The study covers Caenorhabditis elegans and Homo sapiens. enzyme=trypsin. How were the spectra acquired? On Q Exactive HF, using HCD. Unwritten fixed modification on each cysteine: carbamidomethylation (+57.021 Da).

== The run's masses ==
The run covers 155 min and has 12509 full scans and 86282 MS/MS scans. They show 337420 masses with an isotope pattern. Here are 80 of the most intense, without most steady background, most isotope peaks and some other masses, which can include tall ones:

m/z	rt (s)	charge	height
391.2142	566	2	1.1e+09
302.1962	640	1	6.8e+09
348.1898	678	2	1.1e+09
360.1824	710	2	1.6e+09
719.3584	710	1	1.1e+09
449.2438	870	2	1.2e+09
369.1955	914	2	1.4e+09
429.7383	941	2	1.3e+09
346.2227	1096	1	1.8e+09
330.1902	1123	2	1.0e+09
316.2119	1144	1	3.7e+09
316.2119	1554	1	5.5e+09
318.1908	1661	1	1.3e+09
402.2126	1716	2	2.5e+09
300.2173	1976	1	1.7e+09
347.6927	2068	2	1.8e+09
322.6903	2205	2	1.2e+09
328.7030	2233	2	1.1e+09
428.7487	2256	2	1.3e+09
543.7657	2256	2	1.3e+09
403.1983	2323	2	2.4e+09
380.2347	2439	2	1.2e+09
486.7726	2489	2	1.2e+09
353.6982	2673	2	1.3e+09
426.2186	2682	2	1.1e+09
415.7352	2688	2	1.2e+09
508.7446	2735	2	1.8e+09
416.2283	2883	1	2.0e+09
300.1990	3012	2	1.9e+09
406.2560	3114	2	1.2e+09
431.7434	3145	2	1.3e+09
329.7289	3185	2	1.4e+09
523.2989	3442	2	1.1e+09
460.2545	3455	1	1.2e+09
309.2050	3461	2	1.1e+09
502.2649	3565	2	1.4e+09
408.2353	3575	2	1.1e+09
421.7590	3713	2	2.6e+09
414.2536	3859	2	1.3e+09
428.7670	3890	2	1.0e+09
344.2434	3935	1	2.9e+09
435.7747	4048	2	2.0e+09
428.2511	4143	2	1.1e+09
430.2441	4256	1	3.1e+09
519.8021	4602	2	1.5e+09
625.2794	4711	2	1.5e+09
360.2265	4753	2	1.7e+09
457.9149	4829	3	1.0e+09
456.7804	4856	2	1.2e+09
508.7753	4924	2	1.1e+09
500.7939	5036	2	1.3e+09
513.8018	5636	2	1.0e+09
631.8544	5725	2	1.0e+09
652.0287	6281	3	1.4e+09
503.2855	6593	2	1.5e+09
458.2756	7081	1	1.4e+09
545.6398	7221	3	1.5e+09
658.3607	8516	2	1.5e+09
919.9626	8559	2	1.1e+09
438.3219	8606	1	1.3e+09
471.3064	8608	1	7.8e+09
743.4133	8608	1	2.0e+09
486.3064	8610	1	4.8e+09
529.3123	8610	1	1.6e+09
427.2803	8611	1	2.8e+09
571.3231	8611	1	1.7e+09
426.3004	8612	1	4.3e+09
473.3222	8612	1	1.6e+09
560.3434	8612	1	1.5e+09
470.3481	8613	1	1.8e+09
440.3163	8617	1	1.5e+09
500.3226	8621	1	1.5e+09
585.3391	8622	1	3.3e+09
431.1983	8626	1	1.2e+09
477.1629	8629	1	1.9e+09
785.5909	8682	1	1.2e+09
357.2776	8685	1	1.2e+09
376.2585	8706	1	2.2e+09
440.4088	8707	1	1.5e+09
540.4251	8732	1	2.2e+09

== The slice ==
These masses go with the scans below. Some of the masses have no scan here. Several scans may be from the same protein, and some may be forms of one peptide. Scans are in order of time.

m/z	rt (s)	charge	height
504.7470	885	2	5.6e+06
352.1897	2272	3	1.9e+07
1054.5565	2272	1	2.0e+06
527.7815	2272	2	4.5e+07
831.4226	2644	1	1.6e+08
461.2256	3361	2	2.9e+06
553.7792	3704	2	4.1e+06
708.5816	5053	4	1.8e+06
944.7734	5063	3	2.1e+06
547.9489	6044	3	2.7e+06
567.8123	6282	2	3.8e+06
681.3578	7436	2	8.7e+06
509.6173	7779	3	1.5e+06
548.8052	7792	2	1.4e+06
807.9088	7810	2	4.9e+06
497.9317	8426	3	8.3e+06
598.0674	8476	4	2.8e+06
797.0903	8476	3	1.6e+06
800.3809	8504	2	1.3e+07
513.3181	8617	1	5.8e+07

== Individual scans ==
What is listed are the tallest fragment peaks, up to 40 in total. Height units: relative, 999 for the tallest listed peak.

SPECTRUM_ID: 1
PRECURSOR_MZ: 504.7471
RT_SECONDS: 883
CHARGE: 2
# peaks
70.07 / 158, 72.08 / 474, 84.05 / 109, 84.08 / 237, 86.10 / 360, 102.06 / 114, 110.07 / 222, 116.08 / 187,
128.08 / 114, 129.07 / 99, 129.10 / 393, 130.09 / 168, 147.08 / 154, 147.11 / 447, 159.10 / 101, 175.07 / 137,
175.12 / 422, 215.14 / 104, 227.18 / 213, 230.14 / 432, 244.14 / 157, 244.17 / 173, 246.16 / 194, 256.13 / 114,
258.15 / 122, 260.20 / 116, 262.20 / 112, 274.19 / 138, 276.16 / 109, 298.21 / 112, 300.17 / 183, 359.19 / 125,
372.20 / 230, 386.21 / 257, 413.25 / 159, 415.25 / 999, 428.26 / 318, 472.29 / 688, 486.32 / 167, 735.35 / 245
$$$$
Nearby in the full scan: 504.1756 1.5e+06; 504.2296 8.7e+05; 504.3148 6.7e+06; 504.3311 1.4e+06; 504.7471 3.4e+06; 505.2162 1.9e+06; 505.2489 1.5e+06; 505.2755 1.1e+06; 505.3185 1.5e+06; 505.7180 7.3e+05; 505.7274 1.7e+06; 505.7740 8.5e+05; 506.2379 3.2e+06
Fragment assignments: 147.11 y1 +K | 276.16 y2 +E | 735.35 y7 | 175.07 b2 +SS | 129.10 y1-18 | 130.09 y1-17 | 258.15 y2-18 | 256.13 b3-18 | 147.08 a2 | 72.08 imm(V) | 84.05 imm(E-18) | 84.08 imm(K-17) | 102.06 imm(E)
Suggested sequence: SSVSAETAEK
Certainty: probable

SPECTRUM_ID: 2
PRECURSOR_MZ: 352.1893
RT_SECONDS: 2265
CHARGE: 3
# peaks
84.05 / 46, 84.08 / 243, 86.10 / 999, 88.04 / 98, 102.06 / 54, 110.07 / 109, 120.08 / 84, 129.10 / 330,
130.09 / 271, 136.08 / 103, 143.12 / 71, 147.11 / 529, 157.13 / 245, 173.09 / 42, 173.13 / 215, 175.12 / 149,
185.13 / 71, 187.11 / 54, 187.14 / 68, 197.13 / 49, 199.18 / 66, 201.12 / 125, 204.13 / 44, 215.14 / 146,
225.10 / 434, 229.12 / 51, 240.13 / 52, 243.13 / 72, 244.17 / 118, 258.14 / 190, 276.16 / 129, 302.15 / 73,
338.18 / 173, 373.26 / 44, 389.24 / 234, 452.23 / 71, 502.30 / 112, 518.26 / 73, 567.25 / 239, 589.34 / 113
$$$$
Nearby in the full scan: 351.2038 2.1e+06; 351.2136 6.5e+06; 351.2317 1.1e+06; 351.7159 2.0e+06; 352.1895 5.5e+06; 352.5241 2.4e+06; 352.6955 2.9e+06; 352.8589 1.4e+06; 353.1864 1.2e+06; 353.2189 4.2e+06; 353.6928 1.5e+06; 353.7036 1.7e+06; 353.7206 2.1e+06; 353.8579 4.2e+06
Fragment assignments: 147.11 y1 +K | 276.16 y2 +E | 389.24 y3 +L | 225.10 b2 +SH | 338.18 b3 +I | 452.23 b4 +N | 567.25 b5 +D | 129.10 y1-18 | 130.09 y1-17 | 258.14 y2-18 | 215.14 internal LE-28 | 243.13 internal LE | 84.05 imm(E-18) | 84.08 imm(K-17) | 86.10 imm(L/I) | 88.04 imm(D) | 102.06 imm(E) | 110.07 imm(H)
Suggested sequence: SHINDVLEK
Certainty: confident

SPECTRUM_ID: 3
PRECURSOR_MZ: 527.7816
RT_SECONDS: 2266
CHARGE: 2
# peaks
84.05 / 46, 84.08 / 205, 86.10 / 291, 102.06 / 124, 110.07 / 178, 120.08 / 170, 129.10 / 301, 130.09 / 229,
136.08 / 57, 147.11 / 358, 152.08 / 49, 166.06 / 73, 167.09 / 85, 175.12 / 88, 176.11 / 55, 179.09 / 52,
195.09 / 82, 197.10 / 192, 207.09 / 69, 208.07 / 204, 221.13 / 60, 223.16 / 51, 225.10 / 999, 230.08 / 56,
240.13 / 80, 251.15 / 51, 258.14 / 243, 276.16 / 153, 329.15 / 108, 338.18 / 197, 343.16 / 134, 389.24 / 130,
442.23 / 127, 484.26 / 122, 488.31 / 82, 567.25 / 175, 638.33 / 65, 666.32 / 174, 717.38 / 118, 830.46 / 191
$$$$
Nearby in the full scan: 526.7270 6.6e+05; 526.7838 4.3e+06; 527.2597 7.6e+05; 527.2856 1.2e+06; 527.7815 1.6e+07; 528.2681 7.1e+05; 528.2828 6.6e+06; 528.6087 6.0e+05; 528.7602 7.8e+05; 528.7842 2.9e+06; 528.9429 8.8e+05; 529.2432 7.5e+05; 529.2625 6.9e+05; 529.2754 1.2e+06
The same neutral mass as scan 2, at another charge and at about the same time. Recurring here: scan 2's b2, b3, b5, y1, y2 and y3.
Fragment assignments: 147.11 y1 +K | 276.16 y2 +E | 389.24 y3 +L | 488.31 y4 +V | 717.38 y6 +ND | 830.46 y7 +I | 484.26 y8(2+) +H | 225.10 b2 +SH | 338.18 b3 +I | 567.25 b5 +ND | 666.32 b6 +V | 129.10 y1-18 | 130.09 y1-17 | 258.14 y2-18 | 207.09 b2-18 | 197.10 a2 | 638.33 a6 | 223.16 internal HI-28 | 230.08 internal ND | 251.15 internal HI | 329.15 internal NDV | 343.16 internal IND | 442.23 internal INDV | 84.05 imm(E-18) | 84.08 imm(K-17) | 86.10 imm(L/I) | 102.06 imm(E) | 110.07 imm(H)
Suggested sequence: SHINDVLEK
Certainty: confident

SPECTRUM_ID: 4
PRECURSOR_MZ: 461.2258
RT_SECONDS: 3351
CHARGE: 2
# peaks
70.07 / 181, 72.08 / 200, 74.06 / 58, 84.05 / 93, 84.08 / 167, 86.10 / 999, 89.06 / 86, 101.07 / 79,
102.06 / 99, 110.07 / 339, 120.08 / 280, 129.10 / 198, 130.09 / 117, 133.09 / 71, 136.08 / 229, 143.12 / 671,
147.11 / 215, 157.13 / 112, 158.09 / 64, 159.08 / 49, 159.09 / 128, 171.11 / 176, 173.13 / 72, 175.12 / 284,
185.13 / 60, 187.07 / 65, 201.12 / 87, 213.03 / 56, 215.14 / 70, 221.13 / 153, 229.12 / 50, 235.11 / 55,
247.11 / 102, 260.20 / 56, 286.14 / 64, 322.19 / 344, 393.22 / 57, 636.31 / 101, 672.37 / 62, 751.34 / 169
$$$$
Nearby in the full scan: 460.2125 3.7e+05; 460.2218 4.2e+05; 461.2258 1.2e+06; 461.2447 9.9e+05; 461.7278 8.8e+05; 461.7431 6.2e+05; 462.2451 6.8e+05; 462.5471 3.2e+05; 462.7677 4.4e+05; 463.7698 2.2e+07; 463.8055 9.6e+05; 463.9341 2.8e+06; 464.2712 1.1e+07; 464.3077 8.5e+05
Fragment assignments: 175.12 y1 +R | 322.19 y2 +F | 636.31 y5 +AQD | 751.34 y6 +D | 171.11 b2 +GL | 286.14 b3 +D | 158.09 y1-17 | 143.12 a2 | 159.08 internal DA-28 | 187.07 internal DA | 201.12 internal LD-28 | 229.12 internal LD | 84.05 imm(Q-17) | 86.10 imm(L/I) | 101.07 imm(Q) | 120.08 imm(F)
Suggested sequence: GLDAQDFR
Certainty: probable

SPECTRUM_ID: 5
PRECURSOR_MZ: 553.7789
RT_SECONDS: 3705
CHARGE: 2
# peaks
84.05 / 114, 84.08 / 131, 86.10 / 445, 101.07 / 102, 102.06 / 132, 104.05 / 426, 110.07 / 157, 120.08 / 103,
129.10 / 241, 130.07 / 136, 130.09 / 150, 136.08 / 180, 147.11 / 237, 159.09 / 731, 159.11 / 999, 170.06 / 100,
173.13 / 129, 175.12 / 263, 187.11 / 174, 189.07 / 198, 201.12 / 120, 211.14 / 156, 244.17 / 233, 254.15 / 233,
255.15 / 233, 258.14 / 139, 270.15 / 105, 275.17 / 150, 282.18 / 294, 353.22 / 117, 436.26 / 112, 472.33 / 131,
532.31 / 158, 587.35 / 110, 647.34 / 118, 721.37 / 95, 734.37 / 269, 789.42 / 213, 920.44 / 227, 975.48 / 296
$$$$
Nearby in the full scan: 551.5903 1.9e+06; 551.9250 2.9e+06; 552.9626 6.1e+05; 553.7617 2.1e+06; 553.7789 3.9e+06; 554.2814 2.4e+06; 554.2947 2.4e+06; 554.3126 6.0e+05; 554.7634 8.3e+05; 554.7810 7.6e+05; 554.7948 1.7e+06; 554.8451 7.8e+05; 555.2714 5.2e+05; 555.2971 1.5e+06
Fragment assignments: 147.11 y1 +K | 275.17 y2 +Q | 532.31 y5 +SGI | 647.34 y6 +D | 734.37 y7 +S | 920.44 y8 +W | 187.11 b2 +SV | 129.10 y1-18 | 130.09 y1-17 | 258.14 y2-17 | 159.11 a2 | 84.05 imm(Q-17) | 84.08 imm(K-17) | 86.10 imm(L/I) | 101.07 imm(Q) | 159.09 imm(W)
Suggested sequence: SVWSDSGIQK
Certainty: confident

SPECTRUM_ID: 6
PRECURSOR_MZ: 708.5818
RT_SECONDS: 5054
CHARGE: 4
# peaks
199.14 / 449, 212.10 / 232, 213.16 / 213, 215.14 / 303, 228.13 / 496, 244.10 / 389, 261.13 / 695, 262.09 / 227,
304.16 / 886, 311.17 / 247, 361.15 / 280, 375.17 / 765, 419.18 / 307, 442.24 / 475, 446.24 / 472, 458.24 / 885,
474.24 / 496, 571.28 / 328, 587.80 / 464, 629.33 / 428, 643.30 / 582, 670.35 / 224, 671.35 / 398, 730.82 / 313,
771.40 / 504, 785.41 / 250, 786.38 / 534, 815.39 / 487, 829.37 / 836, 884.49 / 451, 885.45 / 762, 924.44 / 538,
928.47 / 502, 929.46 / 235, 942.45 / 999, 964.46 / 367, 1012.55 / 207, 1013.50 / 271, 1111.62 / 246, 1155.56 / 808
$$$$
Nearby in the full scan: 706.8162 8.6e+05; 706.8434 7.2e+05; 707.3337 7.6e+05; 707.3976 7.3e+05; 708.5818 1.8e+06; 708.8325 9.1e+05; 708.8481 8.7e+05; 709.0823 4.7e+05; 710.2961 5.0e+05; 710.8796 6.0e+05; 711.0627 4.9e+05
Fragment assignments: 304.16 y2 +ER | 458.24 y4 +PG | 671.35 y6 +NV | 786.38 y7 +D | 885.45 y8 +V | 1013.50 y9 +Q | 419.18 b4 | 730.82 b14(2+) | 311.17 internal PVN
Suggested sequence: SHGHPVNTLGESEDPNFQVDNVPGER
Certainty: probable

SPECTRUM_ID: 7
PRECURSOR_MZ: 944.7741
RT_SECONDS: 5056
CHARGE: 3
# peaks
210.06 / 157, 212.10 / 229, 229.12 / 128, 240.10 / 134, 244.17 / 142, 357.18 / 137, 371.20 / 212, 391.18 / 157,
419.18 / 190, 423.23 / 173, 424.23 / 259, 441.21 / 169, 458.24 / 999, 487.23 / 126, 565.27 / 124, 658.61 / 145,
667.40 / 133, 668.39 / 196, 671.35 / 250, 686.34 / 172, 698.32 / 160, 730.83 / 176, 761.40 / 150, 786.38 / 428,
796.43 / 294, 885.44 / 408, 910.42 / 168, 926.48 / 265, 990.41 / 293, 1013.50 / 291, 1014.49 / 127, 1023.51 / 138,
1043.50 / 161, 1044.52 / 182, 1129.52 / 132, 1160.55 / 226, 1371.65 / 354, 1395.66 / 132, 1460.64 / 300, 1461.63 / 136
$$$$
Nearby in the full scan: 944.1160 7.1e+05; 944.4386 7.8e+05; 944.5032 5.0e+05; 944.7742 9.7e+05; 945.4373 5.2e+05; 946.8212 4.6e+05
Fragment assignments: 458.24 y4 | 671.35 y6 +NV | 786.38 y7 +D | 885.44 y8 +V | 1013.50 y9 +Q | 1371.65 y12 +PNF | 686.34 y12(2+) | 419.18 b4 | 565.27 b11(2+) | 1460.64 b14 +SED | 730.83 b14(2+) | 441.21 y4-17 | 391.18 a4 | 212.10 internal PN | 487.23 internal PNFQ
Suggested sequence: SHGHPVNTLGESEDPNFQVDNVPGER isolated at M+1
Certainty: probable

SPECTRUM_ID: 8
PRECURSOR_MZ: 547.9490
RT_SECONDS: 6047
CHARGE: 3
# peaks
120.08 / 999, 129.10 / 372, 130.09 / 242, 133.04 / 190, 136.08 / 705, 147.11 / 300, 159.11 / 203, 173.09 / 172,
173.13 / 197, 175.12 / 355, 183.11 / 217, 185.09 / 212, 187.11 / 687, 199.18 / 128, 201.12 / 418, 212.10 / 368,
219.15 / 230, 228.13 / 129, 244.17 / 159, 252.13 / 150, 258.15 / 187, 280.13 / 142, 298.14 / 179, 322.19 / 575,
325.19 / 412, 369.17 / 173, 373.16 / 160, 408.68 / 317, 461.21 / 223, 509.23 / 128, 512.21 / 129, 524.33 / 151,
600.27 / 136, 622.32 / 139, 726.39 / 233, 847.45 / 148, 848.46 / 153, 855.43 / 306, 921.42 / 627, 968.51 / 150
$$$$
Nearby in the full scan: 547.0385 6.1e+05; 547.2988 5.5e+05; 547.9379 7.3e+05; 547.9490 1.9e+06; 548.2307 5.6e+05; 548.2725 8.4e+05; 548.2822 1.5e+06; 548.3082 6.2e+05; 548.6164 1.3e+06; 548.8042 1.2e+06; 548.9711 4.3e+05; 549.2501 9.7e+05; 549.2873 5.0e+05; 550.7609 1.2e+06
Fragment assignments: 175.12 y1 +R | 524.33 y4 +VHI | 726.39 y6 +SD | 855.43 y7 +E | 968.51 y8 +I | 201.12 a2 | 133.04 imm(C(cam))
Suggested sequence: EVCTALIESDVHIR
Certainty: probable

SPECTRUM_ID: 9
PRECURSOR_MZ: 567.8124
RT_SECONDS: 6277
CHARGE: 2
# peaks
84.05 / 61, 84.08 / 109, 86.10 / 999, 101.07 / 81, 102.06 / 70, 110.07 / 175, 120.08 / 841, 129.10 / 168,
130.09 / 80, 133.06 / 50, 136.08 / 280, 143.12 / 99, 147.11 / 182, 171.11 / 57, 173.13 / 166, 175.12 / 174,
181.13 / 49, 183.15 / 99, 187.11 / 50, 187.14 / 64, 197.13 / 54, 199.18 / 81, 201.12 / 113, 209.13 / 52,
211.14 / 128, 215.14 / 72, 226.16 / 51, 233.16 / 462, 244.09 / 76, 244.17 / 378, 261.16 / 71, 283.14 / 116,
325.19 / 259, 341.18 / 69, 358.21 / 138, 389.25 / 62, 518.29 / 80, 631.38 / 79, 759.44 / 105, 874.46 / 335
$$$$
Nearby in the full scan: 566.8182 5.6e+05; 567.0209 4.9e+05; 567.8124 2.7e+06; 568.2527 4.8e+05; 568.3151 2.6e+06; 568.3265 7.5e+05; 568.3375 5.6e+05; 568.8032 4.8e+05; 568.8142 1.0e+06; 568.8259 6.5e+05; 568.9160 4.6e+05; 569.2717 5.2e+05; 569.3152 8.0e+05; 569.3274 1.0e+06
Fragment assignments: 175.12 y1 +R | 389.25 y3 +TL | 518.29 y4 +E | 631.38 y5 +L | 759.44 y6 +Q | 874.46 y7 +D | 261.16 b2 +FI | 233.16 a2 | 187.14 internal TL-28 | 197.13 internal TL-18 | 215.14 internal TL | 244.09 internal DQ | 84.05 imm(E-18) | 86.10 imm(L/I) | 101.07 imm(Q) | 102.06 imm(E) | 120.08 imm(F)
Suggested sequence: FIDQLETLR
Certainty: confident

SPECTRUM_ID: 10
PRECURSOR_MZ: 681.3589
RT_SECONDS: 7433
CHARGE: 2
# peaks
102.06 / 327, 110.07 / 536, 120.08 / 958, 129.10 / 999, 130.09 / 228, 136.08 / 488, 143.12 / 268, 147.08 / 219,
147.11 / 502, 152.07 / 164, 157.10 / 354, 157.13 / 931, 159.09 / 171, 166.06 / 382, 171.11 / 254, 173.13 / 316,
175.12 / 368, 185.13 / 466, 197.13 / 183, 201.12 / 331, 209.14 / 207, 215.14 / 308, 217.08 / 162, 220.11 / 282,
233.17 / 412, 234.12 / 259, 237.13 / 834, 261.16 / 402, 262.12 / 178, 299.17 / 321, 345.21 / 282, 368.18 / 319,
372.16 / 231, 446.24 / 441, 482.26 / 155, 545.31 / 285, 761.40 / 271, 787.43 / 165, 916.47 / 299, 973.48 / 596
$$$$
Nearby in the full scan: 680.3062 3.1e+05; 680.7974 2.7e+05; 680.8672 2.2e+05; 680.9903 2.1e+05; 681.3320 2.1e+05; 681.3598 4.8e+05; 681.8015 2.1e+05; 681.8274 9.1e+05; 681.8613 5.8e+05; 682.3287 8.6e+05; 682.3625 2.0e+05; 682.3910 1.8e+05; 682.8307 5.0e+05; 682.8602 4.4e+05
Fragment assignments: 147.11 y1 +K | 261.16 y2 +N | 545.31 y6 | 787.43 y8 +EI | 185.13 b2 +AI | 299.17 b3 +N | 446.24 b4 +F | 916.47 b8 | 129.10 y1-18 | 130.09 y1-17 | 157.13 a2 | 102.06 imm(E) | 120.08 imm(F)
Suggested sequence: AINFEEIVGGANK
Certainty: confident

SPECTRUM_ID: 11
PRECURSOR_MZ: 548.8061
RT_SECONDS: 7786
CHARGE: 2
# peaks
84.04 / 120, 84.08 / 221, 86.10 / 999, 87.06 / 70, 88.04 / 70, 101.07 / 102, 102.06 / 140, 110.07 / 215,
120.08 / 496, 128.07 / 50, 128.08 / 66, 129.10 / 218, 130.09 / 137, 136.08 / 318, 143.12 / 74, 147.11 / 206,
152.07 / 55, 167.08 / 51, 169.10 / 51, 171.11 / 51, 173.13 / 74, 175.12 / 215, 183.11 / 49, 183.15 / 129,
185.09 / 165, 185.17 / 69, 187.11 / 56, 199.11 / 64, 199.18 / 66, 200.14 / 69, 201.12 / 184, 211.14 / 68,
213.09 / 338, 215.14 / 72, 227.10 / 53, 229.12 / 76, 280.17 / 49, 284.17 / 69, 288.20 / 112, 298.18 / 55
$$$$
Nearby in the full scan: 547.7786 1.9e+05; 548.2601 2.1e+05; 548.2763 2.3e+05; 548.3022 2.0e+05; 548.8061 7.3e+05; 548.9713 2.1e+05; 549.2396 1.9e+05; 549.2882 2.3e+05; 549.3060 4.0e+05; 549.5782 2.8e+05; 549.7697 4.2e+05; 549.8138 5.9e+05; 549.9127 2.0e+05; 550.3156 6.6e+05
Fragment assignments: none made
Suggested sequence: unknown

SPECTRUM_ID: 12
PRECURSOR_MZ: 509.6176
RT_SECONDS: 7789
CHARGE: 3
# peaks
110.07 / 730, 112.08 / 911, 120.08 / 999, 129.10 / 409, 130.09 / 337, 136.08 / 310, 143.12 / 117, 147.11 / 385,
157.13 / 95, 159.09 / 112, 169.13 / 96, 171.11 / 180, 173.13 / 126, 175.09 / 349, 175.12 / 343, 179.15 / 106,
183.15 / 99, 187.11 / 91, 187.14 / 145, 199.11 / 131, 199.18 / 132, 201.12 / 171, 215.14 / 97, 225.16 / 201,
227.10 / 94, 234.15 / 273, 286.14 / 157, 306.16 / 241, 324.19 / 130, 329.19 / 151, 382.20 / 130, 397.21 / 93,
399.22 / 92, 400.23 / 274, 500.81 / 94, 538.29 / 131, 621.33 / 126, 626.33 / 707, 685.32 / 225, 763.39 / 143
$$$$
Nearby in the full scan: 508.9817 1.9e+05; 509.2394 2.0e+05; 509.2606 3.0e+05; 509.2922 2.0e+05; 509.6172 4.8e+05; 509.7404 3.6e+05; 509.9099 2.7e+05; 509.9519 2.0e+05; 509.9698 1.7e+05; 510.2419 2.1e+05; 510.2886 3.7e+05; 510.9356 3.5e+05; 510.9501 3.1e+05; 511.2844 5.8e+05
Fragment assignments: 175.12 y1 +R | 400.23 y3 +PQ | 626.33 y5 +PE | 763.39 y6 +H | 382.20 y6(2+) | 324.19 b3 +[+42.0106]-PLA | 538.29 b5 +VD | 112.08 a1 | 225.16 a2 | 286.14 internal AVD | 399.22 internal LAVD | 110.07 imm(H)
Suggested sequence: [+42.0106]-PLAVDLLHPEPQR
Certainty: confident

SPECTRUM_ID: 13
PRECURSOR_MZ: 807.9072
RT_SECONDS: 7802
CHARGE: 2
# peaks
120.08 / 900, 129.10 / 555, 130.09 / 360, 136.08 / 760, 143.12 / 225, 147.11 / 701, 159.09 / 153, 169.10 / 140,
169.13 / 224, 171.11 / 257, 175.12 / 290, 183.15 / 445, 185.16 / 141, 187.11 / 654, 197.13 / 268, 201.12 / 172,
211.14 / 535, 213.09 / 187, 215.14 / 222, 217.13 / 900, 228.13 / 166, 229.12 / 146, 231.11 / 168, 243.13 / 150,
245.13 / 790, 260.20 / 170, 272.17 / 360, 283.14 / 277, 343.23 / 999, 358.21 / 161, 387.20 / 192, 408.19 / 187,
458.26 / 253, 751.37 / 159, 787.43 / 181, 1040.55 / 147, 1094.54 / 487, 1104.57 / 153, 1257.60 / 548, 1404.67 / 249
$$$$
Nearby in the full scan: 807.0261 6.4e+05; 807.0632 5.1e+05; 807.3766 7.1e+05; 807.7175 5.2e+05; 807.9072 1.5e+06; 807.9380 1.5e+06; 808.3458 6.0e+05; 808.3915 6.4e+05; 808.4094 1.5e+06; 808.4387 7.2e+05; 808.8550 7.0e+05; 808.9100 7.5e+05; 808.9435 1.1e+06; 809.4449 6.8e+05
Fragment assignments: 147.11 y1 +K | 343.23 y3 +PV | 458.26 y4 +D | 787.43 y7 +SEI | 1094.54 y10 +GSY | 1257.60 y11 +Y | 1404.67 y12 +F | 751.37 y13(2+) +P | 211.14 b2 +IP | 358.21 b3 +F | 129.10 y1-18 | 130.09 y1-17 | 183.15 a2 | 169.13 internal PV-28 | 197.13 internal PV | 201.12 internal ID-28 | 213.09 internal DP | 215.14 internal EI-28 | 217.13 internal PF-28 | 229.12 internal ID | 243.13 internal EI | 245.13 internal PF | 408.19 internal PFY | 120.08 imm(F) | 136.08 imm(Y)
Suggested sequence: IPFYGSYSEIDPVK
Certainty: confident

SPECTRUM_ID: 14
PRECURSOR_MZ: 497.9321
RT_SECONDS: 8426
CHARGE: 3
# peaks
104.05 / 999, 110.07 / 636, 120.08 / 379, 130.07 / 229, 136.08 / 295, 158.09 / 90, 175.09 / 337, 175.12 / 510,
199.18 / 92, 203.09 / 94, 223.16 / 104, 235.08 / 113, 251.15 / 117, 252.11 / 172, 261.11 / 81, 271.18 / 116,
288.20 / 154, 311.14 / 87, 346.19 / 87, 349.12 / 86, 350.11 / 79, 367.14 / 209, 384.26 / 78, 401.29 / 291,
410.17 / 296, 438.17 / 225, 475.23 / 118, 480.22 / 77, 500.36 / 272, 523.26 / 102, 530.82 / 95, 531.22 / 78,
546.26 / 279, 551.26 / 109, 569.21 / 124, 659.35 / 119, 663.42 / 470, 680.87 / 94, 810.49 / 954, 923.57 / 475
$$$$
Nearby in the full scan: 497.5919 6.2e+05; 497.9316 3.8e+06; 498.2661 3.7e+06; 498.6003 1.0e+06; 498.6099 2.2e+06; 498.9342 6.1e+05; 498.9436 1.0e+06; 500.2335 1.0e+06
Fragment assignments: 175.12 y1 +R | 288.20 y2 +L | 401.29 y3 +L | 500.36 y4 +V | 663.42 y5 +Y | 810.49 y6 +F | 923.57 y7 +L | 530.82 y8(2+) +H | 680.87 y11(2+) +ADN | 203.09 b2 +MA | 569.21 b5 +DNH | 158.09 y1-17 | 271.18 y2-17 | 384.26 y3-17 | 175.09 a2 | 223.16 internal HL-28 | 251.15 internal HL | 252.11 internal NH | 311.14 internal FY | 367.14 internal DNH | 438.17 internal ADNH | 480.22 internal DNHL | 104.05 imm(M) | 110.07 imm(H) | 120.08 imm(F) | 136.08 imm(Y)
Suggested sequence: MADNHLFYVLLR
Certainty: confident

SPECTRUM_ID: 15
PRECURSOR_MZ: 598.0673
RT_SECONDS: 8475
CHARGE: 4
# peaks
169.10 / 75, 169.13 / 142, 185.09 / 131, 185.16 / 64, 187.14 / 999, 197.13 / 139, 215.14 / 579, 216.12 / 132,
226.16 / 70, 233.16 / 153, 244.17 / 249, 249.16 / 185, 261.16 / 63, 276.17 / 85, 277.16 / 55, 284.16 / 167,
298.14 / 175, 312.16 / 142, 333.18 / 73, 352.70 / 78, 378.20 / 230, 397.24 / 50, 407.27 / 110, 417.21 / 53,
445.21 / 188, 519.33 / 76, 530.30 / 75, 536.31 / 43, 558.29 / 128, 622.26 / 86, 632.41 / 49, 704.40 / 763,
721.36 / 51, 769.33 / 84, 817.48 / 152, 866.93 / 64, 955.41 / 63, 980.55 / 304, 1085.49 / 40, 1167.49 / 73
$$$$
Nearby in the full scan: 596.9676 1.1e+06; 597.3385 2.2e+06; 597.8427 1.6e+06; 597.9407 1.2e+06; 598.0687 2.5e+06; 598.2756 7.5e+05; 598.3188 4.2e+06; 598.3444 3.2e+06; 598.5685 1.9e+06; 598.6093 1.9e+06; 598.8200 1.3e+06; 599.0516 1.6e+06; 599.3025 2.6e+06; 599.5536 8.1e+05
Fragment assignments: 244.17 y2 +PK | 519.33 y4 +FK | 632.41 y5 +I | 866.93 y15(2+) | 185.09 b2 +SP | 284.16 b3 +V | 397.24 b4 +I | 226.16 y2-18
Suggested sequence: SPVIFIGTGEHIDDFEIFKPK
Certainty: probable

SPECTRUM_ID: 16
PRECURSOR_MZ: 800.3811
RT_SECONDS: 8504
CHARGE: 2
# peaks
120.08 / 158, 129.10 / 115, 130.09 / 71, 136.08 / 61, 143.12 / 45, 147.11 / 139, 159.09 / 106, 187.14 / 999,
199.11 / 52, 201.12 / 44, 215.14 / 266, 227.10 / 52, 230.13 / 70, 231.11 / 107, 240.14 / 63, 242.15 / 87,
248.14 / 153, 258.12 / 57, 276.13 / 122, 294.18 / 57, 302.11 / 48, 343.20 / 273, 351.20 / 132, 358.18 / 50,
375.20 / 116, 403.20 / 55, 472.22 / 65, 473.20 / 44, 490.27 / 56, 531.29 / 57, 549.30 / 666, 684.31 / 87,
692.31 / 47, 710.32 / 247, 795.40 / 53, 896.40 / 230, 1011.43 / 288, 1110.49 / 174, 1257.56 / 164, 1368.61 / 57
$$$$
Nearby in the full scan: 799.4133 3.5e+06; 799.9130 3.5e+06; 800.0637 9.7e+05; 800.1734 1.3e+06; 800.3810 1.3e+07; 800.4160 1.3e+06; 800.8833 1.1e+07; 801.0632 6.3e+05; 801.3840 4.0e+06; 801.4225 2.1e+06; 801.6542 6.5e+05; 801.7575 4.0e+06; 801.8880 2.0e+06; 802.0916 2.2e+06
Fragment assignments: 795.40 y6 | 120.08 imm(F) | 136.08 imm(Y)
Suggested sequence: SMPFDNLLEQYSR
Certainty: possible
Close rivals: VSRDAKYSDHMYK, unlikely
More than one peptide fits the precursor and some of the fragments.

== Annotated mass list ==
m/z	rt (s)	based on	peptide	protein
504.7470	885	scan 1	SSVSAETAEK	cup-14
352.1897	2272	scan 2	SHINDVLEK	cdr-6
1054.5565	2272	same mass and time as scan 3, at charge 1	SHINDVLEK	cdr-6
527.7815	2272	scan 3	SHINDVLEK	cdr-6
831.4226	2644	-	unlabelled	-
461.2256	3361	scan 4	GLDAQDFR	cup-14
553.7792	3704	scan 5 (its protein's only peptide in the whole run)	SVWSDSGIQK	gpa-16 (rests on one peptide)
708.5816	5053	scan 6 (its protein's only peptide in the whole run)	SHGHPVNTLGESEDPNFQVDNVPGER	C54C8.12 (rests on one peptide)
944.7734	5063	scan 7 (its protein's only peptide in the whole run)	SHGHPVNTLGESEDPNFQVDNVPGER isolated at M+1	C54C8.12 (rests on one peptide)
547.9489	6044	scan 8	EVCTALIESDVHIR	Signal recognition particle 54 kDa protein (G5EE80)
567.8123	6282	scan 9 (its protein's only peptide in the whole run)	FIDQLETLR	ttc-4 (rests on one peptide)
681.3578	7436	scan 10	AINFEEIVGGANK	Signal recognition particle 54 kDa protein (G5EE80)
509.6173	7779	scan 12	[+42.0106]-PLAVDLLHPEPQR	rps-27
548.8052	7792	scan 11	unlabelled	-
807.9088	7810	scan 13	IPFYGSYSEIDPVK	Signal recognition particle 54 kDa protein (G5EE80)
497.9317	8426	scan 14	MADNHLFYVLLR	cdr-6
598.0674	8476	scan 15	SPVIFIGTGEHIDDFEIFKPK	Signal recognition particle 54 kDa protein (G5EE80)
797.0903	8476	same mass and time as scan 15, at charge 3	SPVIFIGTGEHIDDFEIFKPK	Signal recognition particle 54 kDa protein (G5EE80)
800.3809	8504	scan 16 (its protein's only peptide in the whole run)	SMPFDNLLEQYSR (uncertain)	mmaa-1, if the peptide is right (rests on one peptide)
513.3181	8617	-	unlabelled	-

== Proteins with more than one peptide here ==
- Scans 1 and 4: 2 peptides of RUN domain-containing protein (cup-14, K8ESM7). These scans cover residues 691-700 and 709-716 of its 955 residues.
- Scans 2, 3 and 14: 2 peptides of CaDmium Responsive (cdr-6, G5EET3). These scans cover residues 136-147 and 246-254 of its 277 residues.
- Scans 8, 10, 13 and 15: 4 peptides of Signal recognition particle 54 kDa protein (CELE_F21D5.7, G5EE80). These scans cover residues 34-47, 59-71, 157-170 and 268-288 of its 496 residues.